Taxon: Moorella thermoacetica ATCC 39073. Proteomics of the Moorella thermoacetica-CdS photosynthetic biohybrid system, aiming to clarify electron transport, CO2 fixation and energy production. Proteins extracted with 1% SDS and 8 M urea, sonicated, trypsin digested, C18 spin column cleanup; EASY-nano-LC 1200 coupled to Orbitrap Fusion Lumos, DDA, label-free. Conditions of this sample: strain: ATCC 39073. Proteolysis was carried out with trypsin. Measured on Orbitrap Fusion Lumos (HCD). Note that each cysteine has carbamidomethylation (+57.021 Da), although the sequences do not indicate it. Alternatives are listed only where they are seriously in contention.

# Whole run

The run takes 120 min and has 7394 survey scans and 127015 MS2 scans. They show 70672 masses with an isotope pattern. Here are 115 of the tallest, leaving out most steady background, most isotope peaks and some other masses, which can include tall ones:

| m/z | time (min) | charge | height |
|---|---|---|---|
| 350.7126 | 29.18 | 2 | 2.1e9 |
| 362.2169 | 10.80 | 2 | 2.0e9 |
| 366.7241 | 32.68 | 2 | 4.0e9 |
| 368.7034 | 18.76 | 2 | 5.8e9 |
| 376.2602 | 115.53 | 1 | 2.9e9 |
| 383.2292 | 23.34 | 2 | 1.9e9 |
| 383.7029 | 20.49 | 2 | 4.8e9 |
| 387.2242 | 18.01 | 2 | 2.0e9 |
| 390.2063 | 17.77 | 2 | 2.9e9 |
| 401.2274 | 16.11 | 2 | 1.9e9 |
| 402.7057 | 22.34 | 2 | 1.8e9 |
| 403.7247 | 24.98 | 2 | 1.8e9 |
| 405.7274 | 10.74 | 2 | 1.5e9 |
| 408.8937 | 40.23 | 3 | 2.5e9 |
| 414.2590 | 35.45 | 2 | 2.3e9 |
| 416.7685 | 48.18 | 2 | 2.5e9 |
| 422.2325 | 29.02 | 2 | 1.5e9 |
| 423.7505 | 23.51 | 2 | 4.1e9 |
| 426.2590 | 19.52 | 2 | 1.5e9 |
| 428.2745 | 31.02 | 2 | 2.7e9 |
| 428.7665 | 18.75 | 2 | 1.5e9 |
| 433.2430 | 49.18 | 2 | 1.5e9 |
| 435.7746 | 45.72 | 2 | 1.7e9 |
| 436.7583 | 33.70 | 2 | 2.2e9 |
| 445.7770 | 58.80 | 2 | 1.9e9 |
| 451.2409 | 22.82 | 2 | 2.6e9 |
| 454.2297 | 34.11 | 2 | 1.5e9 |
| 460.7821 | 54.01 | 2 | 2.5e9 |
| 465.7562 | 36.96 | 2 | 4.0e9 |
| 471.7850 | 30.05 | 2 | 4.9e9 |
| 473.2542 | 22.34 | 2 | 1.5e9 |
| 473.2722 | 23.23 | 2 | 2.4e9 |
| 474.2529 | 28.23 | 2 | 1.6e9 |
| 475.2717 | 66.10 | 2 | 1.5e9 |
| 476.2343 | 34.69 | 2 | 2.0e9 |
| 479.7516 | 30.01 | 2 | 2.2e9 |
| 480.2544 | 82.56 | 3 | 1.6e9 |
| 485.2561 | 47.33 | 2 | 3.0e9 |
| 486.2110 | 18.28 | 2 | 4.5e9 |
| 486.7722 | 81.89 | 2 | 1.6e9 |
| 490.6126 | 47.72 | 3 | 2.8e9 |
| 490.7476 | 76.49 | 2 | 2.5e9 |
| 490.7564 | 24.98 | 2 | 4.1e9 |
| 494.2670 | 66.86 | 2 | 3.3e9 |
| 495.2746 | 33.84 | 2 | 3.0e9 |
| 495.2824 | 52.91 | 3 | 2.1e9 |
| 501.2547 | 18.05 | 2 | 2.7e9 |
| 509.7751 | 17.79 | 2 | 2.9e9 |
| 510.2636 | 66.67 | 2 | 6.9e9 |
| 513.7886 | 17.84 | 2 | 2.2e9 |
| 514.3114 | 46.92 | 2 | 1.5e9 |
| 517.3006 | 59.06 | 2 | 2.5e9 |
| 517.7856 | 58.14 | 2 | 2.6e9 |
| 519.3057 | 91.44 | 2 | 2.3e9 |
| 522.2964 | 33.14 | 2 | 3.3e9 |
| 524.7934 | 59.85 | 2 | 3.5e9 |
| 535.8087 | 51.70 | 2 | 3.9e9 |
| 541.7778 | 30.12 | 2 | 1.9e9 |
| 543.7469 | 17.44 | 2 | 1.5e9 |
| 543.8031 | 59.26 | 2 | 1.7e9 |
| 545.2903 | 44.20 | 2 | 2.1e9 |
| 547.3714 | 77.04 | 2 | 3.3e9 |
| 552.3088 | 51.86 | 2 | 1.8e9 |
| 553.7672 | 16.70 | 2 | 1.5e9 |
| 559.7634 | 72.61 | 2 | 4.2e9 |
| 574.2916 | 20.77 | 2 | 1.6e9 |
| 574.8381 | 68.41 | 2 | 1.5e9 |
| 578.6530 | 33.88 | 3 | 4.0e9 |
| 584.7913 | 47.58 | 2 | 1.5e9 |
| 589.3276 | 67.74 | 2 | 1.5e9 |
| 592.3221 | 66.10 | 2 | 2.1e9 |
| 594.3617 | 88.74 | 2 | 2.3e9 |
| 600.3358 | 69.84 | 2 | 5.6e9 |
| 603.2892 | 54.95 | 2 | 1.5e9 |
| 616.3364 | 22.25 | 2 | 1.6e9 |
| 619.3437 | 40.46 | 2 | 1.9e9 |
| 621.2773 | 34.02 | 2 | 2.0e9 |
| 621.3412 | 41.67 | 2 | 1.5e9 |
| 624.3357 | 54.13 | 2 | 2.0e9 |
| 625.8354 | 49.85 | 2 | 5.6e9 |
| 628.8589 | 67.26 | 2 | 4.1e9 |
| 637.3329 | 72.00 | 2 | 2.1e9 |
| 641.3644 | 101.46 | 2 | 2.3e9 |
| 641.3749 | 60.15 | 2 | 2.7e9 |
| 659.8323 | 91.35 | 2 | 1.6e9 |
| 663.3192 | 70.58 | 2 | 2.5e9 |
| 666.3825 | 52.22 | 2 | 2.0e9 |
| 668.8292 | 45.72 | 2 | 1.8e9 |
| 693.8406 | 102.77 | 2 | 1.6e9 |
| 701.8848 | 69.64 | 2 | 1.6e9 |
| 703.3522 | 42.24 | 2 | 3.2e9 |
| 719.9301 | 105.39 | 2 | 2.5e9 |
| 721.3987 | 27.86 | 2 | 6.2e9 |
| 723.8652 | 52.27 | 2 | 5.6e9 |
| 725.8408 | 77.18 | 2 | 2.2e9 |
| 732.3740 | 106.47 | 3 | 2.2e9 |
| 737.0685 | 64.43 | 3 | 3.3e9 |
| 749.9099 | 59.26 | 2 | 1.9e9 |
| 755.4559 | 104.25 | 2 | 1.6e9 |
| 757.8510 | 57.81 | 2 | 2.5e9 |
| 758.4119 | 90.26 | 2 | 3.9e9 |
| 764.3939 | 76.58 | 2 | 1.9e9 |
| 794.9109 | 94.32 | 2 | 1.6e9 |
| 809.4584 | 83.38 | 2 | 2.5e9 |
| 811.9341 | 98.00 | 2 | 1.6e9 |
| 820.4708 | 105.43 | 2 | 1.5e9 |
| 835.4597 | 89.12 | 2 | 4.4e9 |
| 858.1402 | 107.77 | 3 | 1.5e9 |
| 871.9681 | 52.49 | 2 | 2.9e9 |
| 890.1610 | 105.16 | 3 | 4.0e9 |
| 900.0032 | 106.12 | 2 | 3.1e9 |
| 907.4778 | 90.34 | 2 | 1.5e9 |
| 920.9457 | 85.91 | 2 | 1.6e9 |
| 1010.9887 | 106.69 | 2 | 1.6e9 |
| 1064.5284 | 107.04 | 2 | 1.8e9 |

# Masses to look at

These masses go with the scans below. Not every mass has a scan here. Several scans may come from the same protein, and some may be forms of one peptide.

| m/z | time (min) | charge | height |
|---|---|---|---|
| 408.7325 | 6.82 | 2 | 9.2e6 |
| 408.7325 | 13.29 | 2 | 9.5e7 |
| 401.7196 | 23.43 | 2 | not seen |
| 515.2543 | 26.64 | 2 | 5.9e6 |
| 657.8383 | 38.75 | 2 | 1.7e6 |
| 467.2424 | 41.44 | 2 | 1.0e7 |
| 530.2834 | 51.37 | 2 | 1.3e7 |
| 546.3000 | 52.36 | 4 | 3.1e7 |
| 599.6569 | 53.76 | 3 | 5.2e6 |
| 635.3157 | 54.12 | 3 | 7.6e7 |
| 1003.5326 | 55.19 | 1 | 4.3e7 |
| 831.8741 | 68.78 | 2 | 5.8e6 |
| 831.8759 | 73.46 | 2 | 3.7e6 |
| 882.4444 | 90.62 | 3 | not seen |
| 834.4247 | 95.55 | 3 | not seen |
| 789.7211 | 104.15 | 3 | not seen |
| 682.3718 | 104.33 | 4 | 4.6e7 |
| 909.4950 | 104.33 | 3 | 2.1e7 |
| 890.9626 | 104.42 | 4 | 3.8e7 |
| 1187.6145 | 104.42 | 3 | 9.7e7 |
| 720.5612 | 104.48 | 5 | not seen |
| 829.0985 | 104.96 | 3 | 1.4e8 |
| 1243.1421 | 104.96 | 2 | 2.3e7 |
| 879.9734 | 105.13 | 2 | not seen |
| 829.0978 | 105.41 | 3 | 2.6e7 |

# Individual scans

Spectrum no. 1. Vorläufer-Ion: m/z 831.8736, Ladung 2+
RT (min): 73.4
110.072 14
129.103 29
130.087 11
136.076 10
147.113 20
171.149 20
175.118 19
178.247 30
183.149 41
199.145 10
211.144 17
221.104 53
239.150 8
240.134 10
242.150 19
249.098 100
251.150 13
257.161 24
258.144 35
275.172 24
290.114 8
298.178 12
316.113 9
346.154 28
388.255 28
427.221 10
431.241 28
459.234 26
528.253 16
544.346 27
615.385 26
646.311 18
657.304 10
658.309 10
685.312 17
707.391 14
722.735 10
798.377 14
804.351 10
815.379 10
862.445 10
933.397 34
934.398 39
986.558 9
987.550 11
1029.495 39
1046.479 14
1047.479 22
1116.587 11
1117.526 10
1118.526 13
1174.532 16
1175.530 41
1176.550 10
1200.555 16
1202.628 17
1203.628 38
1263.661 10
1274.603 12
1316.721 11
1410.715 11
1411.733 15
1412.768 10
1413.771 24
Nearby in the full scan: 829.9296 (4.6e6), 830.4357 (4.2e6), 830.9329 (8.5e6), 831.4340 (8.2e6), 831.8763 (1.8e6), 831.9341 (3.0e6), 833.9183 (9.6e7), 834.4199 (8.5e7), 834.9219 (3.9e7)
Call: DEAFGNPSTVYSYGR (very likely, 90%)
Source protein: Cysteine desulfurase IscS (iscS, Q2RHY5)
Ion assignments: y9 (1029.495) | y1 (175.118) | y11 (1200.555) | immonium Y (136.076) | b3 (316.113)

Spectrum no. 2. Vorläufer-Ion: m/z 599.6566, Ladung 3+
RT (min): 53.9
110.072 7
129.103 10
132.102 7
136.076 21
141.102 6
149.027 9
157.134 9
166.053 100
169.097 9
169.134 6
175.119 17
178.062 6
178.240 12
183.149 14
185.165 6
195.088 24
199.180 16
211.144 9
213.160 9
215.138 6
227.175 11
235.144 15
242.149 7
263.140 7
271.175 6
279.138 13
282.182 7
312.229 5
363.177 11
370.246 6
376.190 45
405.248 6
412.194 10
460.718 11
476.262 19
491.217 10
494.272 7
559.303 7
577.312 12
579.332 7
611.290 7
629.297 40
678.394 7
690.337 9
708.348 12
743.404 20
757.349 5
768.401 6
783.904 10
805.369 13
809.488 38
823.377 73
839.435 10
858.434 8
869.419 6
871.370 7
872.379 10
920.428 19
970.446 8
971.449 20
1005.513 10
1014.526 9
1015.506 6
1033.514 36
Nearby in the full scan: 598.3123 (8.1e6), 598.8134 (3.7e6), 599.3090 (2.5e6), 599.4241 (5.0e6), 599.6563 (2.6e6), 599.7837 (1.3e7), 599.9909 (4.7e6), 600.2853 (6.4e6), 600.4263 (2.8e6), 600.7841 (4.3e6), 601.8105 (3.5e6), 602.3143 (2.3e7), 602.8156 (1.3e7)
Call: VYLDHSATTPVRPEVL (toss-up, 60%)
Source protein: Cysteine desulfurase IscS (iscS, Q2RHY5), if the peptide is right
Ion assignments: y7 (809.488) | immonium Y (136.076) | a2 (235.144) | b14++ (783.904) | y2-H2O (213.160) | y1 (132.102) | b2 (263.140) | immonium H (110.072) | y7++ (405.248) | b8-H2O (869.419)

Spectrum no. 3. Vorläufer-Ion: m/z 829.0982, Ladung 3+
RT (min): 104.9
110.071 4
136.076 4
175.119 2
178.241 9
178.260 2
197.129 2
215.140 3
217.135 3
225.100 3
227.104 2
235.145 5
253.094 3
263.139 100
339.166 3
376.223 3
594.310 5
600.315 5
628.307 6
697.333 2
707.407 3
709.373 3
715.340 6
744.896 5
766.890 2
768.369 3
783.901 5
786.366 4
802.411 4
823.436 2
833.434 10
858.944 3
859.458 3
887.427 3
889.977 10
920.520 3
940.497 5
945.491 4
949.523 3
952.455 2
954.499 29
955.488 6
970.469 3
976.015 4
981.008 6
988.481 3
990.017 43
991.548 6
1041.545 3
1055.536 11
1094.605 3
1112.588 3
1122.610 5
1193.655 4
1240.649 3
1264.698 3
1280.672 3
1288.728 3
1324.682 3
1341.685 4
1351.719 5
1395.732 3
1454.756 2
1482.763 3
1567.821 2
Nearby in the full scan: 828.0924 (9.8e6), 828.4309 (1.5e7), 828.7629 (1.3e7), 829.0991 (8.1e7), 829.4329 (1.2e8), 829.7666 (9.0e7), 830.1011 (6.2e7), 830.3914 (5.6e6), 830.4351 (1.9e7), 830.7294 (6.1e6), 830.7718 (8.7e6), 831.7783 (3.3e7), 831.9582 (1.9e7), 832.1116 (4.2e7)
Call: VYLDHSATTPVRPEVLEAMLPF (near certain, 99%)
Source protein: Cysteine desulfurase IscS (iscS, Q2RHY5)
Ion assignments: b2 (263.139) | b18++ (990.017) | b17++ (954.499) | b19++ (1055.536) | b15++ (833.434) | b16++ (889.977) | b5 (628.307) | b18-H2O++ (981.008) | b6 (715.340) | a5 (600.315) | b14++ (783.901) | a2 (235.145) | b17-H2O++ (945.491) | immonium Y (136.076) | y7-H2O (802.411) | immonium H (110.071) | b3 (376.223) | int. HS (225.100) | b9 (988.481) | b9-H2O (970.469) | b7-H2O (768.369) | b8 (887.427) | int. DH (253.094) | int. PV (197.129) | int. PE (227.104) | b6-H2O (697.333)

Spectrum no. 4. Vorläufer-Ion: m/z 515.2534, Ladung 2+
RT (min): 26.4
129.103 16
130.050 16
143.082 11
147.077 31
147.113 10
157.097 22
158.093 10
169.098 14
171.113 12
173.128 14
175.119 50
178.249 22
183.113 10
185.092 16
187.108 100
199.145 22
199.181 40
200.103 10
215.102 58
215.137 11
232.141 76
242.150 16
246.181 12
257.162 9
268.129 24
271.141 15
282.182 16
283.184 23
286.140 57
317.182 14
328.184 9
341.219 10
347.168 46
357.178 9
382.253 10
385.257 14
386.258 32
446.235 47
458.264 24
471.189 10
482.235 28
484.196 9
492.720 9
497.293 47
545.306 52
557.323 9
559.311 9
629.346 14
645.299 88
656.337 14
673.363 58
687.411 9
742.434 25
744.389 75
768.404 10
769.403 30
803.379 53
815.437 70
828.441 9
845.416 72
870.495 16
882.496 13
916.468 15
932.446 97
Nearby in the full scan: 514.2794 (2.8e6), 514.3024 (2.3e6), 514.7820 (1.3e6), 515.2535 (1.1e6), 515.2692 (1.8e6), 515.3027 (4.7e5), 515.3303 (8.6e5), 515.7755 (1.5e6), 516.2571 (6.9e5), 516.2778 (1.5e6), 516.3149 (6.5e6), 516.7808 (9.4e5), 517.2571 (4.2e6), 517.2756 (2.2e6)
Call: PSTVYSYGR (near certain, 99%)
Source protein: Cysteine desulfurase IscS (iscS, Q2RHY5)
Ion assignments: y8 (932.446) | y5 (645.299) | y2 (232.141) | y7 (845.416) | b3 (286.140) | y1 (175.119) | y4 (482.235) | b3-H2O (268.129) | a2 (157.097) | b2 (185.092) | int. YSYG (471.189) | y1-NH3 (158.093)

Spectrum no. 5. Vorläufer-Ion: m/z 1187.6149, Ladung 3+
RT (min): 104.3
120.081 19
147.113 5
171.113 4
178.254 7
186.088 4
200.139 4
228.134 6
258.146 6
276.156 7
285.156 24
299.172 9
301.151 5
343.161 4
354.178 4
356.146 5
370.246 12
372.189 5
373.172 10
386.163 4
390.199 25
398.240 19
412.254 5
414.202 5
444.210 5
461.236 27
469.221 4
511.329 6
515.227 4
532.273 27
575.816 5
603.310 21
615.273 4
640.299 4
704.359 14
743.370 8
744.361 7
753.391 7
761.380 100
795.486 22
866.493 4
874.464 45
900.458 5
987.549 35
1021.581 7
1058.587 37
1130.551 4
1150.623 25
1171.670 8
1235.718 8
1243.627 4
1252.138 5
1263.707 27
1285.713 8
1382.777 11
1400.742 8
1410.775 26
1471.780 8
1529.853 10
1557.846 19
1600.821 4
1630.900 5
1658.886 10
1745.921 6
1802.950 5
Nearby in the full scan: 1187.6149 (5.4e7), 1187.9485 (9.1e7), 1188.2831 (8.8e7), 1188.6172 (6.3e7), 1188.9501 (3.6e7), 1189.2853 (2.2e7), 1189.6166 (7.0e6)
Call: VANLIGARPEEIFFTSGGTEADNLALIGTAAANEK (near certain, 99%)
Source protein: Cysteine desulfurase IscS (iscS, Q2RHY5)
Ion assignments: y8 (761.380) | y9 (874.464) | y11 (1058.587) | y10 (987.549) | y5 (532.273) | b12 (1263.707) | y4 (461.236) | b13 (1410.775) | b11 (1150.623) | y3 (390.199) | b3 (285.156) | b8 (795.486) | y6 (603.310) | immonium F (120.081) | b4 (398.240) | b14 (1557.846) | y7 (704.359) | a4 (370.246) | a13 (1382.777) | y3-NH3 (373.172) | b15 (1658.886) | a14 (1529.853) | int. ANL (299.172) | y8-H2O (743.370) | y12 (1171.670) | y14 (1400.742) | y15 (1471.780) | a12 (1235.718) | y13 (1285.713) | y2 (276.156) | b10 (1021.581) | b16 (1745.921) | int. NL (228.134) | y2-H2O (258.146) | b5 (511.329) | a15 (1630.900) | int. ANLI (412.254) | y1 (147.113) | b17 (1802.950) | b24++ (1252.138) | int. ADNL (414.202) | int. PEE (356.146) | y3-H2O (372.189) | b11++ (575.816) | y4-NH3 (444.210) | int. GTAA (301.151) | y16 (1600.821) | int. NL-CO (200.139) | int. AN (186.088) | b2 (171.113) | int. DNL (343.161)

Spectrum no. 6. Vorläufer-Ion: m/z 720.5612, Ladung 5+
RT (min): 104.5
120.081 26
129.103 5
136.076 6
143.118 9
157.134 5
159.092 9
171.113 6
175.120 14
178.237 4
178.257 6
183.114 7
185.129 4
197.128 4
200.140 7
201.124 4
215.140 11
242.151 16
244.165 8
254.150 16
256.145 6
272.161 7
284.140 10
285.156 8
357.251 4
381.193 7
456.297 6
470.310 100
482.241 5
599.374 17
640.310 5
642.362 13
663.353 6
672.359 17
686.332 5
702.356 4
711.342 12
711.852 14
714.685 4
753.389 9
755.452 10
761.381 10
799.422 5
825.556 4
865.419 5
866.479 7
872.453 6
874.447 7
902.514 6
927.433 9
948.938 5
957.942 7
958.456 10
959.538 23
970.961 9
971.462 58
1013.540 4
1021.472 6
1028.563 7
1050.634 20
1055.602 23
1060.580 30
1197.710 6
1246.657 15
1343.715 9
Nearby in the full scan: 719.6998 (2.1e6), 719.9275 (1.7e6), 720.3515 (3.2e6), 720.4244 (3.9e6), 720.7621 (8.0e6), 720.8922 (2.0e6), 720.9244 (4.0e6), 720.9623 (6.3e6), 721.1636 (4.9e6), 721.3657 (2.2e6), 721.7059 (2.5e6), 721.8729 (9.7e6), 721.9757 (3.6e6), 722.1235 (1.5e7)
Call: VANLIGARPEEIFFTSGGTEADNLALIGTAAANEK plus a calcium ion in place of two protons (+37.947 Da), site not determined (toss-up, 40%)
Source protein: Cysteine desulfurase IscS (iscS, Q2RHY5), if the peptide is right
Ion assignments: immonium F (120.081) | y8 (761.381) | y19++ (927.433) | a2 (143.118) | b3 (285.156) | y8++ (381.193) | b2 (171.113) | y21++ (1021.472) | y1-H2O (129.103)

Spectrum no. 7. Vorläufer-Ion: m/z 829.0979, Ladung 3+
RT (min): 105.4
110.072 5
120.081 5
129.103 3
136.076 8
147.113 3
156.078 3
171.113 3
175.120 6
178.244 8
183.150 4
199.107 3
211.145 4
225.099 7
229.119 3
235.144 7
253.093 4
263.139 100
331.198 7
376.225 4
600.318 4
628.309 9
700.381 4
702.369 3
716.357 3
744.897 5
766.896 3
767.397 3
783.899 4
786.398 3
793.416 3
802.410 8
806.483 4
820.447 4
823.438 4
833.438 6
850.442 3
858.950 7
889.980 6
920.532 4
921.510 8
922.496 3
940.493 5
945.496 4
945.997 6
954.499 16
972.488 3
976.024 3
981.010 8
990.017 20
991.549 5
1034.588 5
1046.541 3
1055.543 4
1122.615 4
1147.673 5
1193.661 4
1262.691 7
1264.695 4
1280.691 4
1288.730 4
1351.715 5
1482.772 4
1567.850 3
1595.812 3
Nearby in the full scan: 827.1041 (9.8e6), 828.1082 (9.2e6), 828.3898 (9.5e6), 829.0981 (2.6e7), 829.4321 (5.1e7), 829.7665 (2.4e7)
The same precursor as scan 3 and at about the same time. The peaks in common include scan 3's b3, b5, b14++, b15++, b16++, b17++, b18++ and b19++.
Call: VYLDHSATTPVRPEVLEAMLPF (very likely, 90%)
Source protein: Cysteine desulfurase IscS (iscS, Q2RHY5)
Ion assignments: b2 (263.139) | b18++ (990.017) | b17++ (954.499) | b5 (628.309) | y7-H2O (802.410) | b18-H2O++ (981.010) | immonium Y (136.076) | a2 (235.144) | int. HS (225.099) | b16++ (889.980) | b15++ (833.438) | b17-NH3++ (945.997) | immonium F (120.081) | immonium H (110.072) | b14++ (783.899) | b19++ (1055.543) | b3 (376.225) | int. LP-CO (183.150) | p-NH3+++ (823.438) | a5 (600.318) | b17-H2O++ (945.496) | int. DH (253.093) | int. LP (211.145) | int. TP-CO (171.113) | int. LD (229.119) | int. TP (199.107) | b19-H2O++ (1046.541)

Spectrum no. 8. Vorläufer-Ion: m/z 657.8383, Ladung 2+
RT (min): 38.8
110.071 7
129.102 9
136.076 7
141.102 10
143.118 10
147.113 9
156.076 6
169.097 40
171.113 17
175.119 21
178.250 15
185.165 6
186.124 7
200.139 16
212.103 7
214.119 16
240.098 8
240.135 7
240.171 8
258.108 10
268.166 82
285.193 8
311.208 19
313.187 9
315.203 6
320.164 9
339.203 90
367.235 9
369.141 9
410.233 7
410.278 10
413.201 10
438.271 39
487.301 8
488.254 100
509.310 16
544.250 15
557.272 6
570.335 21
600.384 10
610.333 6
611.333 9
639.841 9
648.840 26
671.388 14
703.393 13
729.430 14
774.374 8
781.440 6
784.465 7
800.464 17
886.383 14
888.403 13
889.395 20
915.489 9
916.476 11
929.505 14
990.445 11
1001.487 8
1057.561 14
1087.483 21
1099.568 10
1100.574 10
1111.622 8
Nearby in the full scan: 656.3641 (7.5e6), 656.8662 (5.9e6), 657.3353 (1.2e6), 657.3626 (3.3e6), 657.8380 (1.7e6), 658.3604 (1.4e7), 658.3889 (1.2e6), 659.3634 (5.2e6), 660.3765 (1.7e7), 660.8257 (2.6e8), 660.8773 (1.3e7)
Call: QEQEAELAQIR (very likely, 90%)
Source protein: Peptide chain release factor 2 (prfB, Q2RLX4)
Ion assignments: p-H2O++ (648.840) | y1 (175.119) | y7 (800.464) | y9 (1057.561) | y8 (929.505) | y6 (729.430) | y5 (600.384) | b2 (258.108) | b3-NH3 (369.141) | b2-H2O (240.098) | y4 (487.301)

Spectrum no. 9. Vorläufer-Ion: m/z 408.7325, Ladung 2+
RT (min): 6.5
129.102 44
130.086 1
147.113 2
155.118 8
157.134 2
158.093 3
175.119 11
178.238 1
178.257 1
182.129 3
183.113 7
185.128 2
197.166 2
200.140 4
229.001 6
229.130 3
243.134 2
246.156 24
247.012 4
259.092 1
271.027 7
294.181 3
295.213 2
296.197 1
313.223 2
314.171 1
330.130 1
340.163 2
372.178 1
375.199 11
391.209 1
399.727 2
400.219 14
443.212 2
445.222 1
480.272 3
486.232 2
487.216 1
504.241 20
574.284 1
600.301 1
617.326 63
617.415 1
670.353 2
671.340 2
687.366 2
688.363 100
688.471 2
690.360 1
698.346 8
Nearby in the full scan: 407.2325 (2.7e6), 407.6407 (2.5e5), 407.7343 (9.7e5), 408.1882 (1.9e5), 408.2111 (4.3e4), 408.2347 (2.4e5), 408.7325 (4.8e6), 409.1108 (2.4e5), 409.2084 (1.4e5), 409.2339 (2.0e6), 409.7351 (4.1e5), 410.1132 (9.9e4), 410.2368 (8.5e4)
Call: KALEEAR (near certain, 99%)
Source protein: Cysteine desulfurase IscS (iscS, Q2RHY5)
Ion assignments: y6 (688.363) | y5 (617.326) | y2 (246.156) | y4 (504.241) | p-NH3++ (400.219) | y1 (175.119) | y3 (375.199) | b2-NH3 (183.113) | b2 (200.140) | b2-H2O (182.129) | y2-NH3 (229.130) | y1-NH3 (158.093) | b3-H2O (295.213) | int. AL-CO (157.134) | int. LE (243.134) | y6-NH3 (671.340) | int. ALEE (443.212) | b3 (313.223) | int. AL (185.128) | p-H2O++ (399.727) | y6-H2O (670.353) | y4-H2O (486.232) | int. EE (259.092) | int. LEE (372.178) | y5-NH3 (600.301) | int. EEA (330.130) | int. ALE (314.171) | b3-NH3 (296.197) | y4-NH3 (487.216)

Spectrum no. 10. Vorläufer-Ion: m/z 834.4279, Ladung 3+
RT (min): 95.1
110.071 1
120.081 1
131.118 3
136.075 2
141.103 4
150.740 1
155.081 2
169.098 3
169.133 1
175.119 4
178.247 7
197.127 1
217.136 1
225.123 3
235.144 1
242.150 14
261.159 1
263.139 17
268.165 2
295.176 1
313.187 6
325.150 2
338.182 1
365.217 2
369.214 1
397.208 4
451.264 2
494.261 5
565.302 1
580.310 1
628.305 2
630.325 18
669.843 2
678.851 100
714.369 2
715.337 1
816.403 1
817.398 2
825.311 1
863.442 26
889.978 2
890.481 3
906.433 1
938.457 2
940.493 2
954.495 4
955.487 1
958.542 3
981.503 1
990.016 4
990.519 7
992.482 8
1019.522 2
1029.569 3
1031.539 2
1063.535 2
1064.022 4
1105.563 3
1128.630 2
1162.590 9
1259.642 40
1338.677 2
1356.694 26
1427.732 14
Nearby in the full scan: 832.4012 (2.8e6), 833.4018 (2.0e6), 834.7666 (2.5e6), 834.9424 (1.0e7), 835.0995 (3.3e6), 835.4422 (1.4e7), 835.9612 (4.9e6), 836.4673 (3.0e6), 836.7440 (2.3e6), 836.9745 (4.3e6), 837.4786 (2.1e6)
Compared with scan 3, the neutral mass is about 15.99 Da heavier. Shared peaks include that scan's b2, b5, b6, b16++, b17++ and b18++. Moved by the same mass, divided by the ion's charge: scan 3's b19++ to 1063.535.
Call: VYLDHSATTPVRPEVLEAM[Oxidation]LPF (likely, 70%)
Source protein: Cysteine desulfurase IscS (iscS, Q2RHY5), if the peptide is right
Ion assignments: b2 (263.139) | b18++ M+1 (990.519) | b18++ (990.016) | b17++ (954.495) | b16++ M+1 (890.481) | immonium Y (136.075) | b5 (628.305) | b16++ (889.978) | b19++ (1063.535) | b6 (715.337) | b18-NH3++ (981.503) | immonium H (110.071) | a2 (235.144) | immonium F (120.081)

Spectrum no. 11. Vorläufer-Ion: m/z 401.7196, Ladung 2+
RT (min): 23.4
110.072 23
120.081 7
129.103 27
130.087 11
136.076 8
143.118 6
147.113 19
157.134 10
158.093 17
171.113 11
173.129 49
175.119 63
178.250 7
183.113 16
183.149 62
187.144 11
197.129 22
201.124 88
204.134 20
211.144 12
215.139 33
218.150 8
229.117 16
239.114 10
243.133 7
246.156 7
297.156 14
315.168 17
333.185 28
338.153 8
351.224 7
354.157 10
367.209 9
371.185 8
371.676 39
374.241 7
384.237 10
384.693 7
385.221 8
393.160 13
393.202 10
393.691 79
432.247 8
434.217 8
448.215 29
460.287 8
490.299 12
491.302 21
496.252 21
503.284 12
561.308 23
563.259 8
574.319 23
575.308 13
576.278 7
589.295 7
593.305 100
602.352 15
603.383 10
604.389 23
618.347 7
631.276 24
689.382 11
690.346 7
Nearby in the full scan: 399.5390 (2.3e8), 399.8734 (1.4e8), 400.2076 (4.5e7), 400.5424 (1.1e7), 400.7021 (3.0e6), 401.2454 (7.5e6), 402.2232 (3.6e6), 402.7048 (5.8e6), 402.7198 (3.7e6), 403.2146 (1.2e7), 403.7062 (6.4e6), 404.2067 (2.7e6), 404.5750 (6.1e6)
Call: DLAAVEGK (near certain, 99%)
Source protein: Peptide chain release factor 2 (prfB, Q2RLX4)
Ion assignments: a2 (201.124) | y1-H2O (129.103) | y6 (574.319) | y2 (204.134) | y1 (147.113) | y3-H2O (315.168) | b2 (229.117) | y5 (503.284) | y1-NH3 (130.087) | p-NH3++ (393.202) | y4 (432.247)

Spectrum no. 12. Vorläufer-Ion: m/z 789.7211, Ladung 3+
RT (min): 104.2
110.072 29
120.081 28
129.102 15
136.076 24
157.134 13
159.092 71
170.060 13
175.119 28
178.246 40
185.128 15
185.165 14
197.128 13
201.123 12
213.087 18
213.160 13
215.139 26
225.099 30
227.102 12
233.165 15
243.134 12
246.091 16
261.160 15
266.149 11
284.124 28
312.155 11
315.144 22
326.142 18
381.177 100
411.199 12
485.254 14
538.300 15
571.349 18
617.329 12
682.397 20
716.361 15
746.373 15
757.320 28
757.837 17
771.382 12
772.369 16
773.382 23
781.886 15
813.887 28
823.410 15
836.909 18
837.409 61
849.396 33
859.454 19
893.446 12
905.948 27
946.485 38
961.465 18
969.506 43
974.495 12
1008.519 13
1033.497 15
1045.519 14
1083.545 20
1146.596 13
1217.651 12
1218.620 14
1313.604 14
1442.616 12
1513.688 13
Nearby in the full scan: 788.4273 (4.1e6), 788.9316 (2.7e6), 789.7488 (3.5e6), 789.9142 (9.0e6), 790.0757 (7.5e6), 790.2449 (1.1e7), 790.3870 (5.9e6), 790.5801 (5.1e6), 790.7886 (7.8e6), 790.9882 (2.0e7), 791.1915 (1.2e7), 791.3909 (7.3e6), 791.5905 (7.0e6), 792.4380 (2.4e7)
Call: ELWQLALAEDDHSLEEEIAR (near certain, 99%)
Source protein: Peptide chain release factor 2 (prfB, Q2RLX4)
Ion assignments: immonium W (159.092) | y8 (946.485) | y15++ (849.396) | immonium H (110.072) | y14++ (813.887) | y1 (175.119) | y16++ (905.948) | a2 (215.139) | y9 (1083.545) | y7 (859.454) | y17-NH3++ (961.465) | y6 (746.373) | y11 (1313.604) | y13 (1513.688) | b2 (243.134) | y5 (617.329) | b3-H2O (411.199)

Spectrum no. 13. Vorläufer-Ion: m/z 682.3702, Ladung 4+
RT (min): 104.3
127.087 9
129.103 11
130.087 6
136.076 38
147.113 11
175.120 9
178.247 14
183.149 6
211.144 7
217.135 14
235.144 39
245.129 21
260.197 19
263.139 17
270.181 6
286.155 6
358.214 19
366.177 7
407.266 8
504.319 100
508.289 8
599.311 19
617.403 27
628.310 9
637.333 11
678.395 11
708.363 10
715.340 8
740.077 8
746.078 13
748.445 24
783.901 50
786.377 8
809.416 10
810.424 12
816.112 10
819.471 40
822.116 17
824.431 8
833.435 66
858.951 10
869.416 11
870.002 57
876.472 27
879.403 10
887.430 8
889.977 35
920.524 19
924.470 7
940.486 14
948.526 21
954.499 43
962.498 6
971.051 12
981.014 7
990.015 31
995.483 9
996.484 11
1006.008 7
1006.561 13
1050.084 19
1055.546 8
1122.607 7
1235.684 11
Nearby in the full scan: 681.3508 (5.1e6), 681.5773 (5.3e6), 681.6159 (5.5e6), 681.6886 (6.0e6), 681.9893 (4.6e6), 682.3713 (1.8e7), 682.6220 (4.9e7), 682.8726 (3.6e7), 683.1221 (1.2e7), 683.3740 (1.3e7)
Relative to scan 3, the neutral mass is about 241.18 Da heavier. The peaks in common include scan 3's b6, b8, b14++, b15++, b16++, b17++, b18++ and b19++.
Call: VYLDHSATTPVRPEVLEAMLPFLK (near certain, 99%)
Source protein: Cysteine desulfurase IscS (iscS, Q2RHY5)
Ion assignments: y4 (504.319) | b15++ (833.435) | y15++ (870.002) | b14++ (783.901) | b17++ (954.499) | a2 (235.144) | immonium Y (136.076) | b16++ (889.977) | b18++ (990.015) | y23+++ (876.472) | y5 (617.403) | y6 (748.445) | y8 (948.526) | b2-H2O (245.129) | y16++ (920.524) | y2 (260.197) | b3-H2O (358.214) | y19++ (1050.084) | y22+++ (822.116) | b2 (263.139) | y18++ (1006.561) | y20+++ (746.078) | y17++ (971.051) | y1 (147.113) | b8-H2O (869.416) | int. PVRPEV (678.395) | y1-H2O (129.103) | b5 (628.310) | b7 (786.377) | b8 (887.430) | b19++ (1055.546) | b6 (715.340) | y3 (407.266) | b15-H2O++ (824.431) | int. LP (211.144) | b18-H2O++ (981.014) | int. LDH (366.177) | int. LP-CO (183.149) | y1-NH3 (130.087)

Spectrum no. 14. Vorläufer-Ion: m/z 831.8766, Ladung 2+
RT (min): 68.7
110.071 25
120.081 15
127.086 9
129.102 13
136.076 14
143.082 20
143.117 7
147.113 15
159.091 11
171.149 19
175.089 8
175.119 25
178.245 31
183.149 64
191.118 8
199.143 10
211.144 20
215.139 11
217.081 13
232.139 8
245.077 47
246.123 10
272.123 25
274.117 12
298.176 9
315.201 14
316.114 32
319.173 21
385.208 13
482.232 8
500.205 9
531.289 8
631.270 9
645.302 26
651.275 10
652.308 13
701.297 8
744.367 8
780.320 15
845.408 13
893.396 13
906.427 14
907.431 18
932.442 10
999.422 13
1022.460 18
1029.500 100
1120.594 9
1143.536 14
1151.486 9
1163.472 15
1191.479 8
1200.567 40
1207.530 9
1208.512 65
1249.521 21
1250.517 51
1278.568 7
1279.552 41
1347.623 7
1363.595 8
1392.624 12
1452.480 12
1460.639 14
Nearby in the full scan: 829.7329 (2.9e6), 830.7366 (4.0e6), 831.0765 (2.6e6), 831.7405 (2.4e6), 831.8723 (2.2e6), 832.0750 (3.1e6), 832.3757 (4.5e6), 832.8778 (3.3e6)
Same precursor as scan 1, but 5 min earlier. Recurring here: scan 1's b3, y1, y9 and y11.
Call: DEAFGNPSTVYSYGR (near certain, 99%)
Source protein: Cysteine desulfurase IscS (iscS, Q2RHY5)
Ion assignments: y9 (1029.500) | b12-H2O (1250.517) | b2 (245.077) | y11 (1200.567) | b3 (316.114) | y5 (645.302) | y1 (175.119) | immonium F (120.081) | immonium Y (136.076) | y10 (1143.536) | y7 (845.408) | a2 (217.081) | int. PSTV (385.208) | y8 (932.442) | y2 (232.139) | y6 (744.367) | y4 (482.232) | y12 (1347.623)

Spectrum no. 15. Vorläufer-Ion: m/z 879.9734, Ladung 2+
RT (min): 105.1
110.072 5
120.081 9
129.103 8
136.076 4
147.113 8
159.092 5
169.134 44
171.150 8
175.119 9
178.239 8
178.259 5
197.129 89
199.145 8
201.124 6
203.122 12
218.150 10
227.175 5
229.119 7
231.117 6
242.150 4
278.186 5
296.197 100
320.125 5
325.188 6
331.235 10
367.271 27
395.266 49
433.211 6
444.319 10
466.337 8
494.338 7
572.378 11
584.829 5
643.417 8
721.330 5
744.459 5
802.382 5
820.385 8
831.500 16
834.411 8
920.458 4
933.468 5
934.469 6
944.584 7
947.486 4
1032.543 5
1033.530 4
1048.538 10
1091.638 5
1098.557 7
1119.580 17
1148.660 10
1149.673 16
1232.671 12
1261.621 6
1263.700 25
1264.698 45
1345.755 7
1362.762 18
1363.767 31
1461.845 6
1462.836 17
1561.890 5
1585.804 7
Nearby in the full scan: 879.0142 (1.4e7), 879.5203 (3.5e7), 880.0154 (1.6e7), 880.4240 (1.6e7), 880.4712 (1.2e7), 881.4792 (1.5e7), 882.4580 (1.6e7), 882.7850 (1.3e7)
Call: VEGQLLATLLNGPYDR (very likely, 90%)
Source protein: Peptide chain release factor 2 (prfB, Q2RLX4)
Ion assignments: y10 (1119.580) | y11 (1232.671) | y9 (1048.538) | y1 (175.119) | y7 (834.411) | y12 (1345.755) | b2 (229.119) | a2 (201.124) | y6 (721.330) | immonium Y (136.076) | y8 (947.486)
Probable second peptide in the scan: VPVVVDGFISTAGALLAK/2 at m/z 879.02, with y1 (147.113) | b2 (197.129) | y2 (218.150) | b3 (296.197) | y3 (331.235) | b4 (395.266) | y4 (444.319) | y6 (572.378) | y7 (643.417) | y8 (744.459) | y10 (944.584) | y12 (1148.660) | y13 (1263.700) | y14 (1362.762)

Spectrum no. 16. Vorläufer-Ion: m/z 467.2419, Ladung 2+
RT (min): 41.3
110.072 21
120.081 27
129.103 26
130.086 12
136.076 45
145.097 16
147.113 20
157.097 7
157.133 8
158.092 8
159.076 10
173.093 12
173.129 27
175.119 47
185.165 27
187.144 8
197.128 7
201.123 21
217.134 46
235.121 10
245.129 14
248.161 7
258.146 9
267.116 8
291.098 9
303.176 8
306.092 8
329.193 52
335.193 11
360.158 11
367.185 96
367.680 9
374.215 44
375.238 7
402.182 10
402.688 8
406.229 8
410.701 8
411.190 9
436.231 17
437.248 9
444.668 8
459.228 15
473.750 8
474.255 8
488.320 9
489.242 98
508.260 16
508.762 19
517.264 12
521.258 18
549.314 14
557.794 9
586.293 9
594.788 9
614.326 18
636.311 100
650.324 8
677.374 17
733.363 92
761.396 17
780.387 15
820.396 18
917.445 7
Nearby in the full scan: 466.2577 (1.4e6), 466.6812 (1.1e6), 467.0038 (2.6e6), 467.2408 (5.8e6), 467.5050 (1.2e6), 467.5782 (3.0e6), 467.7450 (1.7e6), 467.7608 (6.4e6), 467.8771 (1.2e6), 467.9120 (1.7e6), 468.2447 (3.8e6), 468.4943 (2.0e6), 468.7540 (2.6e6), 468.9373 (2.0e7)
Call: ISPFDAAGR (near certain, 99%)
Source protein: Peptide chain release factor 2 (prfB, Q2RLX4)
Ion assignments: y6 (636.311) | y5 (489.242) | y7++ (367.185) | y7 (733.363) | y1 (175.119) | int. PF-CO (217.134) | y4 (374.215) | immonium F (120.081) | a2 (173.129) | b2 (201.123) | y8 (820.396) | int. PF (245.129) | int. PFD (360.158) | y3 (303.176) | y1-NH3 (158.092) | y8++ (410.701)

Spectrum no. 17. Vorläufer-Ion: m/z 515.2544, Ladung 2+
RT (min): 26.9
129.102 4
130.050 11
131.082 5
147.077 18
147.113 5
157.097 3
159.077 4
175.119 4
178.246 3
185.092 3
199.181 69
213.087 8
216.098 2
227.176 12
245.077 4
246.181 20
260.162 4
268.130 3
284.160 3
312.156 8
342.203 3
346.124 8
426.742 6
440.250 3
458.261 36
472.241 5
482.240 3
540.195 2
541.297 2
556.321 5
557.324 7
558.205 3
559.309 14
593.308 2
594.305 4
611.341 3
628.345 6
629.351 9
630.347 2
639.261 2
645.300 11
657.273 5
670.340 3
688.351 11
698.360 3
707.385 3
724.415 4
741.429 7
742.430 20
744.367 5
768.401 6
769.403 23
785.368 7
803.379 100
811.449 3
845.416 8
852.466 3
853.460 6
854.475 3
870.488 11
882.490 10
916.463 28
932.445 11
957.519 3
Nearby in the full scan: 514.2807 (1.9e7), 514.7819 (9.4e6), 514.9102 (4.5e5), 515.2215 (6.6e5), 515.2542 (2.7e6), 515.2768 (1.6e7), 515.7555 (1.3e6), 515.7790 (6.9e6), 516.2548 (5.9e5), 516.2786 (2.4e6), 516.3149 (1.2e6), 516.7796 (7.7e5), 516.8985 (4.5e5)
The same precursor as scan 4 and at about the same time. Recurring here: scan 4's b2, y1, y4, y5, y7 and y8.
Call: PSTVYSYGR (very likely, 90%)
Source protein: Cysteine desulfurase IscS (iscS, Q2RHY5)
Ion assignments: y8 (932.445) | y5 (645.300) | y7 (845.416) | y6 (744.367) | y1 (175.119) | b2 (185.092) | a2 (157.097) | b3-H2O (268.130) | y4 (482.240)

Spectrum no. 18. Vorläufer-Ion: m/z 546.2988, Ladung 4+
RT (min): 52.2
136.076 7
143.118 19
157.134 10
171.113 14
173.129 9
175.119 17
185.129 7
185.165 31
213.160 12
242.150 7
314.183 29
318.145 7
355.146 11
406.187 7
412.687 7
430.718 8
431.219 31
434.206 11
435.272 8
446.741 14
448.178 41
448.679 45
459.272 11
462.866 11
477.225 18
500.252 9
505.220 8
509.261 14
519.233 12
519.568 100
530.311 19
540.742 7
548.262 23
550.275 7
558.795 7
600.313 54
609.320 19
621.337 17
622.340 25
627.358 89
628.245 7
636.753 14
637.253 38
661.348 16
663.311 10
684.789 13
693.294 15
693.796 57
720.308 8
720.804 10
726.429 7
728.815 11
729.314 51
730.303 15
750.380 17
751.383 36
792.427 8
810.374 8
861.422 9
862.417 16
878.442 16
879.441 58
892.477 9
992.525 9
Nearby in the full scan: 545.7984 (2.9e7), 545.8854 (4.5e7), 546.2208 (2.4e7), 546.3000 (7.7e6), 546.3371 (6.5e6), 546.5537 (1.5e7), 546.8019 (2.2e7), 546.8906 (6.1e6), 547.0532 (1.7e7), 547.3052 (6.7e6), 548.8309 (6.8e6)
Call: no peptide assigned

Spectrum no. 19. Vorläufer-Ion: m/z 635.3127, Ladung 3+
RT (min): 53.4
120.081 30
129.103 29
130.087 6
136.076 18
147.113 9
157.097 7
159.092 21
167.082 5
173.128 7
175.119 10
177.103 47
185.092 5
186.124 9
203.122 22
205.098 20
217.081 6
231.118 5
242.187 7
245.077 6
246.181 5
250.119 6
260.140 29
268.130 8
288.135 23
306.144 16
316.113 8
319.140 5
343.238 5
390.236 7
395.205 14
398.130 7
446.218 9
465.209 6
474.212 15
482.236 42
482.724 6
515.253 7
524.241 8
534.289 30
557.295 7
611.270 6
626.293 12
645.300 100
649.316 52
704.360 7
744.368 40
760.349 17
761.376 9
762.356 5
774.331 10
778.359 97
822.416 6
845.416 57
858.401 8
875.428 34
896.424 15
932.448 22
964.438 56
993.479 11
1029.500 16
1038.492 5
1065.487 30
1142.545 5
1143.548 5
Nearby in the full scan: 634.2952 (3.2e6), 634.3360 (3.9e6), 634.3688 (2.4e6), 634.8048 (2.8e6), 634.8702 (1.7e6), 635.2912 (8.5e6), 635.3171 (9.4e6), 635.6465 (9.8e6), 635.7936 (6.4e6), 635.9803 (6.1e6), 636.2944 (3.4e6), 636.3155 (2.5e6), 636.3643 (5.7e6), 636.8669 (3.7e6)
Against scan 14, the neutral mass is about 241.18 Da heavier. The peaks in common include scan 14's y1, y4, y5, y6, y7, y8, y9 and y10. Shifted by that mass: scan 14's b3 to 557.295 (b5 here).
Call: LKDEAFGNPSTVYSYGR (near certain, 99%)
Source protein: Cysteine desulfurase IscS (iscS, Q2RHY5)
Ion assignments: y5 (645.300) | y7 (845.416) | y4 (482.236) | y6 (744.368) | b8 (875.428) | immonium F (120.081) | y8 (932.448) | immonium Y (136.076) | y9 (1029.500) | y3 (395.205) | y1 (175.119) | b7 (761.376) | b8-NH3 (858.401) | int. DEA (316.113) | y9++ (515.253) | b6 (704.360) | b2 (242.187) | b5 (557.295) | y4-NH3 (465.209) | y10 (1143.548) | b11-H2O (1142.545) | int. FGN (319.140)

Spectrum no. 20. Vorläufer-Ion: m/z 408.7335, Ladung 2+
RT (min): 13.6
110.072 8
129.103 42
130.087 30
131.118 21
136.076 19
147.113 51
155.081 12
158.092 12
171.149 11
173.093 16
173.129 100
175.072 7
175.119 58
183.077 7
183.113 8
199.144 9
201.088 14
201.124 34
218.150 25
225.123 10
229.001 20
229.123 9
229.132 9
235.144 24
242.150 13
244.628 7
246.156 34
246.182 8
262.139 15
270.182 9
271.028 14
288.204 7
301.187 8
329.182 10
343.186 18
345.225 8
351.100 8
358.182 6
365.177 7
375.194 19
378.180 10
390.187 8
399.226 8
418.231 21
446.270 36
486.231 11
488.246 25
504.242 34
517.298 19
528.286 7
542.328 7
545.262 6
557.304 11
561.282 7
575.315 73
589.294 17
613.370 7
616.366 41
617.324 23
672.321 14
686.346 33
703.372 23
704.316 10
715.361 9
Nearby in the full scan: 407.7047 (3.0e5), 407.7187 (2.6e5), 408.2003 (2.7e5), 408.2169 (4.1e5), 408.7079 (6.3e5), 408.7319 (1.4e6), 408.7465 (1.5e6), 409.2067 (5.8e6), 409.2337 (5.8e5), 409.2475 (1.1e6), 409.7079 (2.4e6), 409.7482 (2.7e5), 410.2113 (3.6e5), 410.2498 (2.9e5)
The same precursor as scan 9, but 7 min later. Shared peaks include scan 9's y1, y2, y4 and y5.
Call: KALEEAR (very likely, 95%)
Source protein: Cysteine desulfurase IscS (iscS, Q2RHY5)
Ion assignments: y1 (175.119) | y4 (504.242) | y2 (246.156) | y5 (617.324) | y1-NH3 (158.092) | y4-H2O (486.231) | y2-NH3 (229.132) | b2-NH3 (183.113)
Probable second peptide in the scan: LQETVAR/2 at m/z 408.73, with b2 (242.150) | y3 (345.225) | y4 (446.270) | y5 (575.315) | y6 (703.372)

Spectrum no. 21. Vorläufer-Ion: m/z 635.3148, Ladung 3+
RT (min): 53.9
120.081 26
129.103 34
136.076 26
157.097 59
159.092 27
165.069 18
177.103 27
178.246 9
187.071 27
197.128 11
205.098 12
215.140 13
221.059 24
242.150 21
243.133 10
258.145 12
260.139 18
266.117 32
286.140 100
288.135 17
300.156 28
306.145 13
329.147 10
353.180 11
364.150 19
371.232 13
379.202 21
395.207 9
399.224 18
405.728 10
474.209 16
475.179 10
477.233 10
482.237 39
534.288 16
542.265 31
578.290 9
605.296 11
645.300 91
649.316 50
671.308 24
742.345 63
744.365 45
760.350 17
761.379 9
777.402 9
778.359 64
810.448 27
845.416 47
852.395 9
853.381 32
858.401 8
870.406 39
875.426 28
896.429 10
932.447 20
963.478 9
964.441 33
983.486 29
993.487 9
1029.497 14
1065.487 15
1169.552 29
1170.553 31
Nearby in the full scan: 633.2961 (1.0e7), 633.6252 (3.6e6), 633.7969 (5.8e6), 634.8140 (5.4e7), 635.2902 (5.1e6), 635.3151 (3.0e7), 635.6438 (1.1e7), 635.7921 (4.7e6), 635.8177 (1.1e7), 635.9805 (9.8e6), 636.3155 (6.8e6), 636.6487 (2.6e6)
Same precursor as scan 19 and at about the same time. Shared peaks include scan 19's b8, y3, y4, y5, y6, y7, y8 and y9.
Call: LKDEAFGNPSTVYSYGR (near certain, 99%)
Source protein: Cysteine desulfurase IscS (iscS, Q2RHY5)
Ion assignments: int. PST (286.140) | y5 (645.300) | y7 (845.416) | y6 (744.365) | y4 (482.237) | b8 (875.426) | immonium Y (136.076) | immonium F (120.081) | y8 (932.447) | y9 (1029.497) | y3 (395.207) | b7 (761.379) | b8-NH3 (858.401)

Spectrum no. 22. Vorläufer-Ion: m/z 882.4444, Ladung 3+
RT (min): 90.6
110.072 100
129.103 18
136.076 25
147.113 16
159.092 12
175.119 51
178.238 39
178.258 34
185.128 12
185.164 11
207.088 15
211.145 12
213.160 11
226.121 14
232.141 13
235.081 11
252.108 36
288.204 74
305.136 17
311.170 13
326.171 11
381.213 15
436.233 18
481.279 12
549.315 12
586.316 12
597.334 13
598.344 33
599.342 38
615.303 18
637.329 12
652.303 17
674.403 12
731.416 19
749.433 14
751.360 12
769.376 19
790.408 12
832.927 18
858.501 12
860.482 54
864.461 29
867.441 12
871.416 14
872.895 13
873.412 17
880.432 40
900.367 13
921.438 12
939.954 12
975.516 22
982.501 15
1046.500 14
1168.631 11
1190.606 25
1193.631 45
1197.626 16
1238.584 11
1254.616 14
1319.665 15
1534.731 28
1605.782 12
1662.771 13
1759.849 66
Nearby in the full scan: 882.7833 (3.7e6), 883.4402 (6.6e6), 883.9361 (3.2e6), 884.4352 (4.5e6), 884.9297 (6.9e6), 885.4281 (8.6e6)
Call: HNAILSLHPGAGGTESQDWAAMLLR (near certain, 99%)
Source protein: Peptide chain release factor 2 (prfB, Q2RLX4)
Ion assignments: immonium H (110.072) | y2 (288.204) | y17 (1759.849) | y7 (860.482) | y1 (175.119) | y17++ (880.432) | b2 (252.108) | y14 (1534.731) | y10 (1190.606) | y8 (975.516) | b7-H2O (731.416) | b4 (436.233) | b3-H2O (305.136) | y23++ (1197.626) | y11 (1319.665) | y17-H2O++ (871.416) | b7 (749.433) | y24++ (1254.616) | int. PGA (226.121) | y16 (1662.771) | y18-H2O++ (939.954) | int. AI (185.128) | immonium W (159.092) | y6 (674.403) | y15 (1605.782) | b5 (549.315) | b2-NH3 (235.081) | b12 (1168.631)

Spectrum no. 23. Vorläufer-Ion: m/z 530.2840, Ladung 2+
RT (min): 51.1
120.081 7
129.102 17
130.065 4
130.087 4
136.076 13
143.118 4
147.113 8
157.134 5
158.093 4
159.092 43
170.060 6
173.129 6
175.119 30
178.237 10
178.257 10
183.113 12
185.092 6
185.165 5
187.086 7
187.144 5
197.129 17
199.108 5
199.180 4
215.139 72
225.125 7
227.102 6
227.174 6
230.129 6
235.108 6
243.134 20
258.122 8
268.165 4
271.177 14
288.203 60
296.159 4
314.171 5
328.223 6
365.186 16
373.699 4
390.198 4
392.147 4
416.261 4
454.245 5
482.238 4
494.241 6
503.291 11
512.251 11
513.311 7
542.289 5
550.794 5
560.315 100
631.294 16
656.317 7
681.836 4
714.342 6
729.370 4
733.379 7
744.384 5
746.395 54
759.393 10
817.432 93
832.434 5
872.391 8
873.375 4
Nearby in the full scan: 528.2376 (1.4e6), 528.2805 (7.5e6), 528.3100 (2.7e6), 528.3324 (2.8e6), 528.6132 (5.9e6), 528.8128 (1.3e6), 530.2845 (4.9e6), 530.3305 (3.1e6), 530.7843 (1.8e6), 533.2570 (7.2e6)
Call: EIAWGSQIR (near certain, 99%)
Source protein: Peptide chain release factor 2 (prfB, Q2RLX4)
Ion assignments: y5 (560.315) | y7 (817.432) | a2 (215.139) | y2 (288.203) | y6 (746.395) | immonium W (159.092) | y1 (175.119) | b2 (243.134) | y6-NH3++ (365.186) | y2-NH3 (271.177) | y4 (503.291) | int. AW (258.122) | b2-H2O (225.125) | int. AW-CO (230.129) | b3 (314.171) | b3-H2O (296.159) | y6++ (373.699) | y6-NH3 (729.370) | y1-NH3 (158.093) | b4-H2O (482.238) | y3 (416.261)

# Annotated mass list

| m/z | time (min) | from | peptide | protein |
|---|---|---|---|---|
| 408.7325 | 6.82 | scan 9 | KALEEAR | iscS |
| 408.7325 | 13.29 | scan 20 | KALEEAR | iscS |
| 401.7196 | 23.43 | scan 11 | DLAAVEGK | prfB |
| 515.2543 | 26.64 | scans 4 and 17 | PSTVYSYGR | iscS |
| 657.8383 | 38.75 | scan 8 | QEQEAELAQIR | prfB |
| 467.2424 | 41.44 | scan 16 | ISPFDAAGR | prfB |
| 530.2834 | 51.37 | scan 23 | EIAWGSQIR | prfB |
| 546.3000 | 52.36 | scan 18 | unknown | - |
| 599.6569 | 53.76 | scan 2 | VYLDHSATTPVRPEVL (uncertain) | iscS, if the peptide is right |
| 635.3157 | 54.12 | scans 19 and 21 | LKDEAFGNPSTVYSYGR | iscS |
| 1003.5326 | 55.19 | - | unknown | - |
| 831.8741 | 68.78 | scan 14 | DEAFGNPSTVYSYGR | iscS |
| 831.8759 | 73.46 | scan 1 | DEAFGNPSTVYSYGR | iscS |
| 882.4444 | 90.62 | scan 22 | HNAILSLHPGAGGTESQDWAAMLLR | prfB |
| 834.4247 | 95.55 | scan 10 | VYLDHSATTPVRPEVLEAM[Oxidation]LPF (uncertain) | iscS, if the peptide is right |
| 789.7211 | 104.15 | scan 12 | ELWQLALAEDDHSLEEEIAR | prfB |
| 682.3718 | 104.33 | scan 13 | VYLDHSATTPVRPEVLEAMLPFLK | iscS |
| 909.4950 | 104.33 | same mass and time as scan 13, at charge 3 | VYLDHSATTPVRPEVLEAMLPFLK | iscS |
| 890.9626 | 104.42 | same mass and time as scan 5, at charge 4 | VANLIGARPEEIFFTSGGTEADNLALIGTAAANEK | iscS |
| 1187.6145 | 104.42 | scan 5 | VANLIGARPEEIFFTSGGTEADNLALIGTAAANEK | iscS |
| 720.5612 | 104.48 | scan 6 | VANLIGARPEEIFFTSGGTEADNLALIGTAAANEK + a calcium ion in place of two protons (+37.947 Da) (site open) (only a guess) | iscS, if the peptide is right |
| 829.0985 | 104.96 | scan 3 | VYLDHSATTPVRPEVLEAMLPF | iscS |
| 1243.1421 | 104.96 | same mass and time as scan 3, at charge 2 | VYLDHSATTPVRPEVLEAMLPF | iscS |
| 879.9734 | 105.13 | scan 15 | VEGQLLATLLNGPYDR | prfB |
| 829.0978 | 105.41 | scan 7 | VYLDHSATTPVRPEVLEAMLPF | iscS |

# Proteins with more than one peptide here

- Scans 1, 3, 4, 5, 7, 9, 13, 14, 17, 19, 20 and 21: 7 peptides of Cysteine desulfurase IscS (iscS, Q2RHY5). These scans cover residues 4-42, 46-52 and 55-89 of its 392 residues. Scans 2, 6 and 10 may belong here too.
- Scans 8, 11, 12, 15, 16, 22 and 23: 7 peptides of Peptide chain release factor 2 (prfB, Q2RLX4). These scans cover residues 42-110, 164-172, 261-271 and 276-284 of its 330 residues.